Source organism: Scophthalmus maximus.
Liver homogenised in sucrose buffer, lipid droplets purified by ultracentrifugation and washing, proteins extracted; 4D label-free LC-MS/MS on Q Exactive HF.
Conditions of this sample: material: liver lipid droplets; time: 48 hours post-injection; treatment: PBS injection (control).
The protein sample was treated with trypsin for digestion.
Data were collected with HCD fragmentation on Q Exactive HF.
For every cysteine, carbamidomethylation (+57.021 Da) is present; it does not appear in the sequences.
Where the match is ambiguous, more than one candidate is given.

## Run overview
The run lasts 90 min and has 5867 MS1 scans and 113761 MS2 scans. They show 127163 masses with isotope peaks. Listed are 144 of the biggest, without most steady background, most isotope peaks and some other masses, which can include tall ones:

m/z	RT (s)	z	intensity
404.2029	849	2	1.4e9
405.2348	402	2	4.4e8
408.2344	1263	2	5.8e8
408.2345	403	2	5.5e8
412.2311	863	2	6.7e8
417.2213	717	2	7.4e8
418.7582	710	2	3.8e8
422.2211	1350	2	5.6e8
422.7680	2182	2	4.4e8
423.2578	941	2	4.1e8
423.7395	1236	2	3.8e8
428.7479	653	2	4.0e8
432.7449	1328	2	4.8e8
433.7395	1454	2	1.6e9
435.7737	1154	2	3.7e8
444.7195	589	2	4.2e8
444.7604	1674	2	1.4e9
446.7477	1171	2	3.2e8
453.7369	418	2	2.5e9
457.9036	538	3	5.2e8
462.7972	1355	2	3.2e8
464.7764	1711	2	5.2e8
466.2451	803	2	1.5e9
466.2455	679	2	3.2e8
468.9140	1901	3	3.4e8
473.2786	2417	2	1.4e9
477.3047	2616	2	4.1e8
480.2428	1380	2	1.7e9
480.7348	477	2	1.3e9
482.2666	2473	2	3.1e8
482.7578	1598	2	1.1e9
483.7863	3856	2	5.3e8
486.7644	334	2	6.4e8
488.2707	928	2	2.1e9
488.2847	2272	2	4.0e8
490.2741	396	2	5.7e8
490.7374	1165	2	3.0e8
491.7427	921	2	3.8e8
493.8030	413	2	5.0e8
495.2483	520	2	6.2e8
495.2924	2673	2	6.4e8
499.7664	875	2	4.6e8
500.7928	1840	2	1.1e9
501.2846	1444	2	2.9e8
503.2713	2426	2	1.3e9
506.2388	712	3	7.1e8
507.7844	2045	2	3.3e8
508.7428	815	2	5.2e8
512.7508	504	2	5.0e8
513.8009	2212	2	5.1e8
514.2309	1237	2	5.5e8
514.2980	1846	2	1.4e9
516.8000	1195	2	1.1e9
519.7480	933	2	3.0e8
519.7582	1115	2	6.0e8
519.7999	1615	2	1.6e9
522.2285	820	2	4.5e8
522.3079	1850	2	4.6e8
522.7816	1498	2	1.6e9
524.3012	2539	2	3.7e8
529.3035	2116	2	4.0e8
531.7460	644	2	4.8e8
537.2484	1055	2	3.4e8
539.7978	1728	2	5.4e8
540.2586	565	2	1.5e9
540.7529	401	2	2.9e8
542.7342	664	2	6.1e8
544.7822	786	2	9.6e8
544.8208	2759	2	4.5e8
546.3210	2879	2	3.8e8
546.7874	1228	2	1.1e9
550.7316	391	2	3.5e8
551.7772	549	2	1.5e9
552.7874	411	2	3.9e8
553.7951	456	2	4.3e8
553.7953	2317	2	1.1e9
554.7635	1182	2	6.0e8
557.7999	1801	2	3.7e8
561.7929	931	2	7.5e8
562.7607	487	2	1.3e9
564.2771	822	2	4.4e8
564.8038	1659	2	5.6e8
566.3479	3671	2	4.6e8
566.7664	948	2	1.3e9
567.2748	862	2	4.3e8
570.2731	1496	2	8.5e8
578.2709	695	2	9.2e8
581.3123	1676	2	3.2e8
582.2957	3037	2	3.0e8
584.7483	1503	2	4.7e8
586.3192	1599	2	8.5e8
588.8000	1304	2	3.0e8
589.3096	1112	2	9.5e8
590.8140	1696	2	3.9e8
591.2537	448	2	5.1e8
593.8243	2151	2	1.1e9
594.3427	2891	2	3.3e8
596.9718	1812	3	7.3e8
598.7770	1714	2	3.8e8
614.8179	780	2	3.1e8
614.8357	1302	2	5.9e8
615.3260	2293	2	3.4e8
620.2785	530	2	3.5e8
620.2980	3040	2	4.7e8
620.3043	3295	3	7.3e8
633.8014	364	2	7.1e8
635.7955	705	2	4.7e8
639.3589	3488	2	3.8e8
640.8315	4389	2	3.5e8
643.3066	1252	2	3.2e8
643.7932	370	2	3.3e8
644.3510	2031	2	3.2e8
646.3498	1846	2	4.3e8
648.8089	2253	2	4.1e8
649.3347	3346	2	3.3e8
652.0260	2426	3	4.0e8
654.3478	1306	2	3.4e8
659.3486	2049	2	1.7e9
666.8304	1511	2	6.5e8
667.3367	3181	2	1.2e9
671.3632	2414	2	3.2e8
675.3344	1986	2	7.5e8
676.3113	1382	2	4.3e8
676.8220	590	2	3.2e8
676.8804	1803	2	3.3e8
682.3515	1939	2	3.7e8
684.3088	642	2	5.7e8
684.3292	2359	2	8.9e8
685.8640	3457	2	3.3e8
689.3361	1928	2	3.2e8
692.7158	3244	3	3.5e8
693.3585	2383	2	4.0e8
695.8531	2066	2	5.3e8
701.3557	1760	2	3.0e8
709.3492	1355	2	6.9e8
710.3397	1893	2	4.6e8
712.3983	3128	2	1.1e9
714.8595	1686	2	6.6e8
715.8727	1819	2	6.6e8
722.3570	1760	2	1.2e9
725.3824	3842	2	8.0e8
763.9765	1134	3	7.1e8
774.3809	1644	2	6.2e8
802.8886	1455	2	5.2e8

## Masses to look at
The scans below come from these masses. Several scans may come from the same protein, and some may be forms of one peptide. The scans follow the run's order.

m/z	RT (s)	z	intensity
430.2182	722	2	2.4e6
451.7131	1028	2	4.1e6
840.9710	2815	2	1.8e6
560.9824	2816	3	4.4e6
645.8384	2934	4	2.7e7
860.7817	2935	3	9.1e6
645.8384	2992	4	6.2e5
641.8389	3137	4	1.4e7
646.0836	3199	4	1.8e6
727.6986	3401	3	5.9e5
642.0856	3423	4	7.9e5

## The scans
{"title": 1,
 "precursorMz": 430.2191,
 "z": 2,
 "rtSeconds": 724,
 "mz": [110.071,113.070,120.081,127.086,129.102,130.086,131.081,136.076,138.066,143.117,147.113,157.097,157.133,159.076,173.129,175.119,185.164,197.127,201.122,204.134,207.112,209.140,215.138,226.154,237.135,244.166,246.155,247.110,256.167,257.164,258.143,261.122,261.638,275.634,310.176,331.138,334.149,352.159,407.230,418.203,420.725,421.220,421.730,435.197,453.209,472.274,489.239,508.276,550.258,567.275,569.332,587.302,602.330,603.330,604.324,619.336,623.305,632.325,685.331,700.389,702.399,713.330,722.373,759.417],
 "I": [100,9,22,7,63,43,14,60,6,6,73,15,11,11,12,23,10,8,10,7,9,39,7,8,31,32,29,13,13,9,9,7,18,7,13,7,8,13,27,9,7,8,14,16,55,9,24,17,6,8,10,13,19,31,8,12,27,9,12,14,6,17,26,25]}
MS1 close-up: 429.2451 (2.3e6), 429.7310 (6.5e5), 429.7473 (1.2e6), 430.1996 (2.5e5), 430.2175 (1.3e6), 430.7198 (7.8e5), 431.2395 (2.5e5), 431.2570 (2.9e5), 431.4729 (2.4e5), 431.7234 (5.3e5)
Identified fragments: y1+ +K 147.113; y2+ +Y 310.176; y3+ +P 407.230; y4+ +T 508.276; y5+ +D 623.305; y6+ +V 722.373; b2+ +HV 237.135; b3+ +D 352.159; b4+ +T 453.209; b5+ +P 550.258; b5++ 275.634; b6+ +Y 713.330; y1-H2O+ 129.102; y1-NH3+ 130.086; b3-H2O+ 334.149; b4-H2O+ 435.197; a2+ 209.140; a6+ 685.331; internal-PY 261.122; H immonium 110.071; Y immonium 136.076
Best match: HVDTPYK, probability 99%
From: Dolichyl-diphosphooligosaccharide--protein glycosyltransferase subunit 1 (rpn1, A0A8D3D635)

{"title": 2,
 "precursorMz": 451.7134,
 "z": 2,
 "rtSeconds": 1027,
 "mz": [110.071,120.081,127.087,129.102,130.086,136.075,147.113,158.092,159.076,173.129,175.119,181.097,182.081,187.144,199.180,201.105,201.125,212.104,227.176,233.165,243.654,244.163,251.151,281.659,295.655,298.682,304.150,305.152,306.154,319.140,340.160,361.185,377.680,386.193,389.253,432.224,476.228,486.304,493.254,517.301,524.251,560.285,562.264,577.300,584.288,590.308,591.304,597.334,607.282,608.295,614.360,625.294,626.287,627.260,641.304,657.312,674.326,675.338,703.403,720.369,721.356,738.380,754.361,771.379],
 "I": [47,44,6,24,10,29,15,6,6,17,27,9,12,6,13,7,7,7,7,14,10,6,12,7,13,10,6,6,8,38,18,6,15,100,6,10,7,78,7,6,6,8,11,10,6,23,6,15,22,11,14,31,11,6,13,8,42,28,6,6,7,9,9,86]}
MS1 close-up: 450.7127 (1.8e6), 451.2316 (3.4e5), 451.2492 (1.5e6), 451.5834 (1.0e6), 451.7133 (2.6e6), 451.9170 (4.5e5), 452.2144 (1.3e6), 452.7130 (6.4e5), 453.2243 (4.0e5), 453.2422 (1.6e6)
Identified fragments: y1+ +Y 182.081; y2+ +H 319.140; y3+ +L 432.224; y4+ +Q 560.285; y5+ +N 674.326; y6+ +P 771.379; y6++ 386.193; b5+ 584.288; y6-NH3++ 377.680; a2+ 201.105; internal-PNQ 340.160; internal-NQLH 493.254; internal-PNQLH 590.308; H immonium 110.071; Y immonium 136.075
Best match: MPNQLHY, probability 99%
From: Dolichyl-diphosphooligosaccharide--protein glycosyltransferase subunit 1 (rpn1, A0A8D3D635)

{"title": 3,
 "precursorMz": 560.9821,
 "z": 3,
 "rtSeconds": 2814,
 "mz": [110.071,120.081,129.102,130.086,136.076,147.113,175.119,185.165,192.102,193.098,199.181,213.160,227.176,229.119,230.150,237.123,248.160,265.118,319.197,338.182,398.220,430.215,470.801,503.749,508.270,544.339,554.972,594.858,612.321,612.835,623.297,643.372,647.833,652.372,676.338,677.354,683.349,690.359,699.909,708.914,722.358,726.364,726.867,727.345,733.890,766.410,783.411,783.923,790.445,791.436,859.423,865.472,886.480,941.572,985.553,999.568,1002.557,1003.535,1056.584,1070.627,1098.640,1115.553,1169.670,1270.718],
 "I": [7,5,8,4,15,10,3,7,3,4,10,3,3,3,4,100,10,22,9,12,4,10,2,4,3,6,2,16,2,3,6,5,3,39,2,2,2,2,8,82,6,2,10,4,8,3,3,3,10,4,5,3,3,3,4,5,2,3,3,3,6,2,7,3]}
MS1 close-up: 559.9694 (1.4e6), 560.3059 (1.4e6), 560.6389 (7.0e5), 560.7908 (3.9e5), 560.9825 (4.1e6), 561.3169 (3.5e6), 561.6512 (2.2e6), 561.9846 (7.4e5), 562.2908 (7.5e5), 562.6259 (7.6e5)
Identified fragments: y1+ +K 147.113; y2+ +T 248.160; y3+ +A 319.197; y9++ 470.801; y10++ +F 544.339; y11++ +T 594.858; y12++ +D 652.372; y13++ +L 708.914; y14++ +Y 790.445; b2+ +TY 265.118; y1-H2O+ 129.102; y1-NH3+ 130.086; y2-H2O+ 230.150; y10-NH3+ 1070.627; y12-H2O++ 643.372; y13-H2O++ 699.909; a2+ 237.123; internal-VL-CO 185.165; internal-VL 213.160; internal-LD 229.119; F immonium 120.081; Y immonium 136.076
Best match: TYLDTFGRPVLVATK, probability 99%
From: Dolichyl-diphosphooligosaccharide--protein glycosyltransferase subunit 1 (rpn1, A0A8D3D635)

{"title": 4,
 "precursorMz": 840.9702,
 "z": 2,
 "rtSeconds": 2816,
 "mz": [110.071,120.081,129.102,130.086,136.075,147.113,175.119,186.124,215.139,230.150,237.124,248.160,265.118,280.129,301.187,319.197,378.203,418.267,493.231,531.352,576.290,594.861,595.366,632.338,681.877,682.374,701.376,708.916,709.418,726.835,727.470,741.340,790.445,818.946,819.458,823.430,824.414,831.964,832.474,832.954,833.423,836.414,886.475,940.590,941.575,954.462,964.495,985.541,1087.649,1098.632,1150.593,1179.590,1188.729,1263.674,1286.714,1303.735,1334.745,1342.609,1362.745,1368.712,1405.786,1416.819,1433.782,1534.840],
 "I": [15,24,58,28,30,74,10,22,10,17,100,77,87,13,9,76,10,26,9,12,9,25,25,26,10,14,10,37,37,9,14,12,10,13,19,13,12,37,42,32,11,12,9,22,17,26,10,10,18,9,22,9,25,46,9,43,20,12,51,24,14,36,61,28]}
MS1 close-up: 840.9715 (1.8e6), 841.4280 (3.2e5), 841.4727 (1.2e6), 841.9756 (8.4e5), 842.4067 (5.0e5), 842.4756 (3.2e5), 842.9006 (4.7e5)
The same neutral mass as scan 3, at another charge and at about the same time. Recurring here: scan 3's b2+, y1+, y2+, y3+, y11++, y13++ and y14++.
Identified fragments: y1+ +K 147.113; y2+ +T 248.160; y3+ +A 319.197; y4+ +V 418.267; y5+ +L 531.352; y7+ +PV 727.470; y9+ +GR 940.590; y10+ +F 1087.649; y11++ +T 594.861; y12+ +D 1303.735; y13+ +L 1416.819; y13++ 708.916; y14++ +Y 790.445; b2+ +TY 265.118; b3+ +L 378.203; b4+ +D 493.231; b6+ +TF 741.340; b8+ +GR 954.462; b10+ +PV 1150.593; b11+ +L 1263.674; b11++ 632.338; b12+ +V 1362.745; b12++ 681.877; b13+ +A 1433.782; b14+ +T 1534.840; y1-H2O+ 129.102; y1-NH3+ 130.086; y2-H2O+ 230.150; y3-H2O+ 301.187; y12-NH3+ 1286.714; a2+ 237.124; a12+ 1334.745; a13+ 1405.786; precursor-H2O++ 831.964; F immonium 120.081; Y immonium 136.075; y11++ M+1 595.366; b12++ M+1 682.374; y13++ M+1 709.418
Best match: TYLDTFGRPVLVATK, probability 99%
From: Dolichyl-diphosphooligosaccharide--protein glycosyltransferase subunit 1 (rpn1, A0A8D3D635)

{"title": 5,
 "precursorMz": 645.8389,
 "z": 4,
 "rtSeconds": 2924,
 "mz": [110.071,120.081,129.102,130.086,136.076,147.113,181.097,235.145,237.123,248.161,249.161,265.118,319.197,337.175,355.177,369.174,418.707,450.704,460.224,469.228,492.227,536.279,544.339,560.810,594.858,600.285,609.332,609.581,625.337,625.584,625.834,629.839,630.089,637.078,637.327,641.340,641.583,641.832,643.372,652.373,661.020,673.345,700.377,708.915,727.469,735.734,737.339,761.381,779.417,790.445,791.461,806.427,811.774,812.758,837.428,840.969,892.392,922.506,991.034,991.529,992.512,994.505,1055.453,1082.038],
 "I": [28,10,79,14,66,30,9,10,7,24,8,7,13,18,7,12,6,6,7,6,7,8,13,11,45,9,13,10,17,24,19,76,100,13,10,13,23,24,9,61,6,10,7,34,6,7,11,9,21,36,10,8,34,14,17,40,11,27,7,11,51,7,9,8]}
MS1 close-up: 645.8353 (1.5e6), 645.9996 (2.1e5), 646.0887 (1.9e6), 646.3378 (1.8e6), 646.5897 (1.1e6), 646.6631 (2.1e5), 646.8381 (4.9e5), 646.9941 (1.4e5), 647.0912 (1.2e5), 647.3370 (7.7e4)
Relative to scan 4, this peptide measures about 899.40 Da heavier. Shared peaks include that scan's y1+, y2+, y3+, y7+, y11++, y13++ and y14++. Moved by the same mass, divided by the ion's charge: scan 4's b11++ to 1082.038 (b18++ here).
Identified fragments: y1+ +K 147.113; y2+ +T 248.161; y3+ +A 319.197; y7+ 727.469; y10++ +FGR 544.339; y11++ +T 594.858; y12++ +D 652.373; y13++ +L 708.915; y14++ +Y 790.445; y15++ +T 840.969; y16++ +Y 922.506; y17++ +H 991.034; y17+++ 661.020; y20+++ +NQL 779.417; y21+++ +P 811.774; b5+ 600.285; b6+ +H 737.339; b6++ 369.174; b7++ +Y 450.704; b18++ 1082.038; y1-H2O+ 129.102; y1-NH3+ 130.086; y12-H2O++ 643.372; b2-CH4SO+ 181.097; b5-CH4SO+ 536.279; b6-CH4SO+ 673.345; b8-H2O++ 492.227; precursor-CH4SO++++ 629.839; precursor-H2O++++ 641.340; precursor-NH3++++ 641.583; internal-YT-CO 237.123; internal-YT 265.118; H immonium 110.071; F immonium 120.081; Y immonium 136.076; precursor-CH4SO++++ M+1 630.089; precursor-NH3++++ M+1 641.832; y17++ M+1 991.529
Best match: M[Oxidation]PNQLHYTYLDTFGRPVLVATK, probability 99%
From: Dolichyl-diphosphooligosaccharide--protein glycosyltransferase subunit 1 (rpn1, A0A8D3D635)

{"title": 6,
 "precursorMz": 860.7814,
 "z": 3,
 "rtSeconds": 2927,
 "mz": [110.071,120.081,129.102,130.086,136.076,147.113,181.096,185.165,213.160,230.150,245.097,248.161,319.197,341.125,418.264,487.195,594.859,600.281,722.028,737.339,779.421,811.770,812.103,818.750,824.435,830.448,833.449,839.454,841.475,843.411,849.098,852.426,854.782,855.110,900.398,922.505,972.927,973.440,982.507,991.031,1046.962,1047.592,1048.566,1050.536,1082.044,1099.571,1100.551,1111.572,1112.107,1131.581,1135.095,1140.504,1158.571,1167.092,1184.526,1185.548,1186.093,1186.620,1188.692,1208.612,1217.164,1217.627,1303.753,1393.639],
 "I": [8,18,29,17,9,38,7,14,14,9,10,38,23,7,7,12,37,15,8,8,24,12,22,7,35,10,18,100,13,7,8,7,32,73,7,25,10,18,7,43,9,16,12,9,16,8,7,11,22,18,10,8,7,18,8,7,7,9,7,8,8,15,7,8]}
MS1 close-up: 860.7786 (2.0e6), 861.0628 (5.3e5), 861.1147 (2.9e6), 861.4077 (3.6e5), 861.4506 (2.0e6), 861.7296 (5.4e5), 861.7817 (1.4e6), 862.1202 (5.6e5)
Same neutral mass as scan 5, in a different charge state and at about the same time. Shared peaks include that scan's y1+, y2+, y3+, y11++, y16++, y17++, y20+++ and y21+++.
Identified fragments: y1+ +K 147.113; y2+ +T 248.161; y3+ +A 319.197; y4+ +V 418.264; y11+ 1188.692; y11++ 594.859; y12+ +D 1303.753; y16++ 922.505; y17++ +H 991.031; y18++ +L 1047.592; y20+++ +NQ 779.421; y21++ +P 1217.164; y21+++ 811.770; b2+ +M[Oxidation]P 245.097; b4+ +NQ 487.195; b5+ +L 600.281; b6+ +H 737.339; b7+ +Y 900.398; b18++ 1082.044; b19++ +V 1131.581; b20++ +A 1167.092; b21++ +T 1217.627; y1-H2O+ 129.102; y1-NH3+ 130.086; y2-H2O+ 230.150; y17-NH3++ 982.507; b2-CH4SO+ 181.096; b3-H2O+ 341.125; b20-NH3++ 1158.571; b21-H2O++ 1208.612; precursor-CH4SO+++ 839.454; precursor-H2O+++ 854.782; precursor-NH3+++ 855.110; internal-VL-CO 185.165; internal-VL 213.160; H immonium 110.071; F immonium 120.081; Y immonium 136.076; y21+++ M+1 812.103
Best match: M[Oxidation]PNQLHYTYLDTFGRPVLVATK, probability 99%
From: Dolichyl-diphosphooligosaccharide--protein glycosyltransferase subunit 1 (rpn1, A0A8D3D635)

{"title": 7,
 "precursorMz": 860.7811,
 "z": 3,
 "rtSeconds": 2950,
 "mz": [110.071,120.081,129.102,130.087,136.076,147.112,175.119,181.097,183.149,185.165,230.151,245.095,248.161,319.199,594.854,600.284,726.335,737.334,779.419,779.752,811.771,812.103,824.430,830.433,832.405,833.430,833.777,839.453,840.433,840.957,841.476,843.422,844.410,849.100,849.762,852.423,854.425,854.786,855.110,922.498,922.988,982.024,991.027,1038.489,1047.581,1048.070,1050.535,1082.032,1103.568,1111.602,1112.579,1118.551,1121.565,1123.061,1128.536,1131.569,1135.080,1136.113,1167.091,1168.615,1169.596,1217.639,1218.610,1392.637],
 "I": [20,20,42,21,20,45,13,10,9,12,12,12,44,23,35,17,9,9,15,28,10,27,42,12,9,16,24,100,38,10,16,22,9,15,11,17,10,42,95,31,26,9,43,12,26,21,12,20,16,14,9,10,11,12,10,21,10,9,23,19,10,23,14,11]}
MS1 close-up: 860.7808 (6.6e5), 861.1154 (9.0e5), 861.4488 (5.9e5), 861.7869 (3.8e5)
Same precursor as scan 6 and at about the same time. Recurring here: that scan's y2+, y3+, y11++, y16++, y17++, y18++, y20+++ and y21+++.
Identified fragments: y1+ +K 147.112; y2+ +T 248.161; y3+ +A 319.199; y11++ 594.854; y15++ 840.957; y16++ +Y 922.498; y17++ +H 991.027; y18++ +L 1047.581; y19++ +Q 1111.602; y20++ +N 1168.615; y20+++ 779.419; y21+++ +P 811.771; b2+ +M[Oxidation]P 245.095; b5+ +NQL 600.284; b6+ +H 737.334; b11+ 1392.637; b18++ 1082.032; b19++ +V 1131.569; b20++ +A 1167.091; b21++ +T 1217.639; y1-H2O+ 129.102; y1-NH3+ 130.087; y2-H2O+ 230.151; y17-H2O++ 982.024; b2-CH4SO+ 181.097; b19-NH3++ 1123.061; precursor-H2O+++ 854.786; precursor-NH3+++ 855.110; H immonium 110.071; F immonium 120.081; Y immonium 136.076; y20+++ M+1 779.752; y21+++ M+1 812.103
Best match: M[Oxidation]PNQLHYTYLDTFGRPVLVATK, probability 99%
From: Dolichyl-diphosphooligosaccharide--protein glycosyltransferase subunit 1 (rpn1, A0A8D3D635)

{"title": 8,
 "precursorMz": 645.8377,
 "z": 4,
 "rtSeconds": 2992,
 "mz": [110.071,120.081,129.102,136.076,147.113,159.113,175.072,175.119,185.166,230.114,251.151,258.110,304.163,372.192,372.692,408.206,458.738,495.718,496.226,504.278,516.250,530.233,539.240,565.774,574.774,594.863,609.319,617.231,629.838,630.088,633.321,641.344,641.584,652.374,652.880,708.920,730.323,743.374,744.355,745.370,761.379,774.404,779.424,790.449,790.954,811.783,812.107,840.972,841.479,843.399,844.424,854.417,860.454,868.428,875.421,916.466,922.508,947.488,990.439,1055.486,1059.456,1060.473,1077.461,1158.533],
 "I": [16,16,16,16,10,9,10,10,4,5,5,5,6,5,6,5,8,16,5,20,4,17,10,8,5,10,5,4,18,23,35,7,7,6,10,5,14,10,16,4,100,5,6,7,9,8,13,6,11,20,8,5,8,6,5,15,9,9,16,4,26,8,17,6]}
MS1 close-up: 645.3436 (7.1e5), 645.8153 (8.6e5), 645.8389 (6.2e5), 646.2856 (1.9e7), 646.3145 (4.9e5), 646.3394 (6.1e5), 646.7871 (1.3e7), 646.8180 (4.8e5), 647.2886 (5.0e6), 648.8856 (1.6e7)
Same neutral mass as scan 7, in a different charge state. Shared peaks include that scan's y1+, y11++, y15++, y16++, y20+++ and y21+++.
Identified fragments: y1+ +K 147.113; y11++ 594.863; y12++ +D 652.374; y13++ +L 708.920; y14++ +Y 790.449; y15++ +T 840.972; y16++ +Y 922.508; y20+++ 779.424; y21+++ +P 811.783; y1-H2O+ 129.102; precursor-CH4SO++++ 629.838; precursor-H2O++++ 641.344; precursor-NH3++++ 641.584; H immonium 110.071; F immonium 120.081; Y immonium 136.076; precursor-CH4SO++++ M+1 630.088; y14++ M+1 790.954; y15++ M+1 841.479
Best match: M[Oxidation]PNQLHYTYLDTFGRPVLVATK, probability 90%
From: Dolichyl-diphosphooligosaccharide--protein glycosyltransferase subunit 1 (rpn1, A0A8D3D635)

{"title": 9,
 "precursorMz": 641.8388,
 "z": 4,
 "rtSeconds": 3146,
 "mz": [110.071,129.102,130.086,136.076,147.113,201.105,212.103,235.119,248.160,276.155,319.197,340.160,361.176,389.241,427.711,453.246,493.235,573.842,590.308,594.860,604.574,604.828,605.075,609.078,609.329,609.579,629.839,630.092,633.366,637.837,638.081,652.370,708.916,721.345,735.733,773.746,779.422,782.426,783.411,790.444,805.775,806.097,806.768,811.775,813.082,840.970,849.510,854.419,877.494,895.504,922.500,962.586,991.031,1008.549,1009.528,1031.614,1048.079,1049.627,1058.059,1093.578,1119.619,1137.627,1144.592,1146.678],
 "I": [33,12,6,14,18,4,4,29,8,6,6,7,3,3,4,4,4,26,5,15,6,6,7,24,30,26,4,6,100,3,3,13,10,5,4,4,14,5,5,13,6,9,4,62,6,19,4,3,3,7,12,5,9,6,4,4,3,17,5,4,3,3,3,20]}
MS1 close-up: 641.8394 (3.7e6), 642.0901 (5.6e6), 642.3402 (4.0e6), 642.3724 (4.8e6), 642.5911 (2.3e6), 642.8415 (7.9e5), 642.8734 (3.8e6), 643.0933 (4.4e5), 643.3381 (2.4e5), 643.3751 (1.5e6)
Relative to scan 7, the neutral mass is about 16.00 Da lighter. The peaks in common include that scan's y2+, y3+, y11++, y15++, y16++, y17++, y20+++ and y21+++. Moved by the same mass: that scan's b6+ to 721.345.
Identified fragments: y1+ +K 147.113; y2+ +T 248.160; y3+ +A 319.197; y11++ 594.860; y12++ +D 652.370; y13++ +L 708.916; y14++ +Y 790.444; y15++ +T 840.970; y16++ +Y 922.500; y17++ +H 991.031; y20+++ +NQL 779.422; y21+++ +P 811.775; y21++++ 609.078; b6+ 721.345; b6++ 361.176; b8++ +YT 493.235; y1-H2O+ 129.102; y1-NH3+ 130.086; a2+ 201.105; internal-PNQ 340.160; internal-PNQL 453.246; internal-PNQLH 590.308; H immonium 110.071; Y immonium 136.076; y21++++ M+1 609.329; y21++++ M+2 609.579
Best match: MPNQLHYTYLDTFGRPVLVATK, probability 99%
From: Dolichyl-diphosphooligosaccharide--protein glycosyltransferase subunit 1 (rpn1, A0A8D3D635)
Probably mixed in: HPSLSFILLEK, charge 2, m/z 642.37; its peaks: b2+ 235.119; y2+ 276.155; y3+ 389.241; y7+ 849.510; b8+ 895.504; y8+ 962.586; y9+ 1049.627; b10+ 1137.627; y10+ 1146.678

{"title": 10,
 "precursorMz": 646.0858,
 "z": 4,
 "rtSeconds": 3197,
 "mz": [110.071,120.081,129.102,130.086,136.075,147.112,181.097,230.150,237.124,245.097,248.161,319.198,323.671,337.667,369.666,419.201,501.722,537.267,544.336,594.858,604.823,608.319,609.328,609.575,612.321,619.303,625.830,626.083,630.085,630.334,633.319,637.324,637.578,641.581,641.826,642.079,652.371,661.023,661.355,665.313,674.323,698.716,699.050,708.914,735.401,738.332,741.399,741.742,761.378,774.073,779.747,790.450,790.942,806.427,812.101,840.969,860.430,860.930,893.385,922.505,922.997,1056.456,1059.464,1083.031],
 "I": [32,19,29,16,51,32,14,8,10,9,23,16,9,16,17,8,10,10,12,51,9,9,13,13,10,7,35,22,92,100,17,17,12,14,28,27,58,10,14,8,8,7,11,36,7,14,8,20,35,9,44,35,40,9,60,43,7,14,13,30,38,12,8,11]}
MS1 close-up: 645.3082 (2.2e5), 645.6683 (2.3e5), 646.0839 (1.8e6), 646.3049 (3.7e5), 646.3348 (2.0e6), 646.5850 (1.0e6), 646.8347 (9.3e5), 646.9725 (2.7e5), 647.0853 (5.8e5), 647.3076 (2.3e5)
Against scan 5, this peptide measures about 0.99 Da heavier. The peaks in common include that scan's y10++, y11++, y12++, y13++, y14++, y15++, y16++ and y17+++. Shifted by that mass, divided by the ion's charge: that scan's b6+ to 738.332, b6++ to 369.666, y20+++ to 779.747, y21+++ to 812.101.
Identified fragments: y1+ +K 147.112; y2+ +T 248.161; y3+ +A 319.198; y10++ 544.336; y11++ +T 594.858; y12++ +D 652.371; y13++ +L 708.914; y14++ +Y 790.450; y15++ +T 840.969; y16++ +Y 922.505; y17+++ +H 661.023; y18+++ +L 698.716; y19+++ +Q 741.399; y20+++ +N[Deamidated] 779.747; y21+++ +P 812.101; y21++++ 609.328; b2+ +M[Oxidation]P 245.097; b6+ 738.332; b6++ 369.666; b8++ +YT 501.722; y1-H2O+ 129.102; y1-NH3+ 130.086; y2-H2O+ 230.150; b2-CH4SO+ 181.097; b5-CH4SO+ 537.267; b6-CH4SO+ 674.323; precursor-CH4SO++++ 630.085; precursor-H2O++++ 641.581; precursor-NH3++++ 641.826; H immonium 110.071; F immonium 120.081; Y immonium 136.075; y21++++ M+1 609.575; precursor-CH4SO++++ M+1 630.334; precursor-NH3++++ M+1 642.079; y17+++ M+1 661.355; y18+++ M+1 699.050
Best match: M[Oxidation]PN[Deamidated]QLHYTYLDTFGRPVLVATK, probability 80%; or M[Oxidation]PNQ[Deamidated]LHYTYLDTFGRPVLVATK, probability 5%; or MP[Oxidation]N[Deamidated]QLHYTYLDTFGRPVLVATK, probability 5%
From: Dolichyl-diphosphooligosaccharide--protein glycosyltransferase subunit 1 (rpn1, A0A8D3D635)

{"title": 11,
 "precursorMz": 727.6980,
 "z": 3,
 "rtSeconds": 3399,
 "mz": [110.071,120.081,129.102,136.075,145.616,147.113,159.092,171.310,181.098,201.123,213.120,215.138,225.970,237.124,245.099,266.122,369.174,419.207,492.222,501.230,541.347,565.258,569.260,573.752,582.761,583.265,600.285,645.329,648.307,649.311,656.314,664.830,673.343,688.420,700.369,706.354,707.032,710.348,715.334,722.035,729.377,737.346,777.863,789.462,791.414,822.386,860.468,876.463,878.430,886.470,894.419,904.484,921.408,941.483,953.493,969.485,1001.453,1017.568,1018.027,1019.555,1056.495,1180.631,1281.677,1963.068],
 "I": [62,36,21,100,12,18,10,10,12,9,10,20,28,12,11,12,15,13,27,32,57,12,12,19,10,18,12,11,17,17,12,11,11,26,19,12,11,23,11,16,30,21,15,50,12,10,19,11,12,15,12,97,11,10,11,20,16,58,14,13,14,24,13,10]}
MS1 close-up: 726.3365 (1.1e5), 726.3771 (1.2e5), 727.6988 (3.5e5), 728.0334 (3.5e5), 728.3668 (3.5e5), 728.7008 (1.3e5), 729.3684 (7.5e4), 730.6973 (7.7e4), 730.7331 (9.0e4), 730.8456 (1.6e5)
Against scan 7, this peptide measures about 399.25 Da lighter. Recurring here: that scan's b2+, b5+ and b6+. Moved by the same mass, divided by the ion's charge: scan 7's y17++ to 791.414 (y13++ here).
Identified fragments: y5+ 541.347; y6+ +F 688.420; y7+ +T 789.462; y8+ +D 904.484; y9+ +L 1017.568; y10+ +Y 1180.631; y11+ +T 1281.677; y13++ +HY 791.414; b2+ +M[Oxidation]P 245.099; b5+ +NQL 600.285; b6+ +H 737.346; b6++ 369.174; b8+ +YT 1001.453; b8++ 501.230; b9++ +Y 582.761; y8-H2O+ 886.470; b2-CH4SO+ 181.098; b5-NH3+ 583.265; b6-CH4SO+ 673.343; b8-H2O++ 492.222; b9-H2O++ 573.752; precursor-NH3+++ 722.035; H immonium 110.071; F immonium 120.081; Y immonium 136.075
Best match: M[Oxidation]PNQLHYTYLDTFGRPVL, probability 95%
From: Dolichyl-diphosphooligosaccharide--protein glycosyltransferase subunit 1 (rpn1, A0A8D3D635)

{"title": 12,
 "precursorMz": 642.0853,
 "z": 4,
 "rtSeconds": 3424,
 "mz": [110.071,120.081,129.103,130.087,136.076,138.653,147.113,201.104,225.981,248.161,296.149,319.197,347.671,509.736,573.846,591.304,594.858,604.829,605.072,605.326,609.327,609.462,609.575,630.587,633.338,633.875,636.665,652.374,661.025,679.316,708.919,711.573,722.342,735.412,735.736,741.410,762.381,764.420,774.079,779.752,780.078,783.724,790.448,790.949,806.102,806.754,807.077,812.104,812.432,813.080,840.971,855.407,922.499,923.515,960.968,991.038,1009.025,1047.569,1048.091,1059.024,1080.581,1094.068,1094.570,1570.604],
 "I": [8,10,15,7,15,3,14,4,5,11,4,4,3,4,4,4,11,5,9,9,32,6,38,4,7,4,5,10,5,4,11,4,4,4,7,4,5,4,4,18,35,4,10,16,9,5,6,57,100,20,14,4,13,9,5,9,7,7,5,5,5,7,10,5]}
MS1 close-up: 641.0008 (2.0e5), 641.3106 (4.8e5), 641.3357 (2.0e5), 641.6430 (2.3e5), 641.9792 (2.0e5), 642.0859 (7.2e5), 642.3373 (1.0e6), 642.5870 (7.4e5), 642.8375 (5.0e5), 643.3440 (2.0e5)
Relative to scan 9, the neutral mass is about 0.99 Da heavier. The peaks in common include scan 9's y3+, y11++, y12++, y13++, y14++, y15++, y16++ and y17++. Moved by the same mass, divided by the ion's charge: that scan's b6+ to 722.342, y20+++ to 779.752, y21+++ to 812.104, y21++++ to 609.327.
Identified fragments: y1+ +K 147.113; y2+ +T 248.161; y3+ +A 319.197; y11++ 594.858; y12++ +D 652.374; y13++ +L 708.919; y14++ +Y 790.448; y15++ +T 840.971; y16++ +Y 922.499; y17++ +H 991.038; y17+++ 661.025; y18++ +L 1047.569; y19+++ +Q 741.410; y20+++ +N[Deamidated] 779.752; y21+++ +P 812.104; y21++++ 609.327; b6+ 722.342; b21+++ 807.077; y1-H2O+ 129.103; y1-NH3+ 130.087; a2+ 201.104; H immonium 110.071; F immonium 120.081; Y immonium 136.076; y21++++ M+1 609.575; y14++ M+1 790.949; y21+++ M+1 812.432
Best match: MPN[Deamidated]QLHYTYLDTFGRPVLVATK, probability 85%; or MPNQ[Deamidated]LHYTYLDTFGRPVLVATK, probability 5%
From: Dolichyl-diphosphooligosaccharide--protein glycosyltransferase subunit 1 (rpn1, A0A8D3D635)

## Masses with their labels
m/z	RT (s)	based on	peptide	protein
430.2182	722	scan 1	HVDTPYK	rpn1
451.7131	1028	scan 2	MPNQLHY	rpn1
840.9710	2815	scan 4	TYLDTFGRPVLVATK	rpn1
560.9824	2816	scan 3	TYLDTFGRPVLVATK	rpn1
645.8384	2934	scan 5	M[Oxidation]PNQLHYTYLDTFGRPVLVATK	rpn1
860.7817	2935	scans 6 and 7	M[Oxidation]PNQLHYTYLDTFGRPVLVATK	rpn1
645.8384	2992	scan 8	M[Oxidation]PNQLHYTYLDTFGRPVLVATK	rpn1
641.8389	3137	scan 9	MPNQLHYTYLDTFGRPVLVATK	rpn1
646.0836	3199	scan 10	M[Oxidation]PN[Deamidated]QLHYTYLDTFGRPVLVATK (site uncertain)	rpn1
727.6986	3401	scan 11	M[Oxidation]PNQLHYTYLDTFGRPVL	rpn1
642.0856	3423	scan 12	MPN[Deamidated]QLHYTYLDTFGRPVLVATK (site uncertain)	rpn1

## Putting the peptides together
- Scans 1, 2, 3, 4, 5, 6, 7, 8, 9, 10, 11 and 12: 5 peptides of Dolichyl-diphosphooligosaccharide--protein glycosyltransferase subunit 1 (rpn1, A0A8D3D635). These scans cover residues 382-388 and 392-413 of its 607 residues.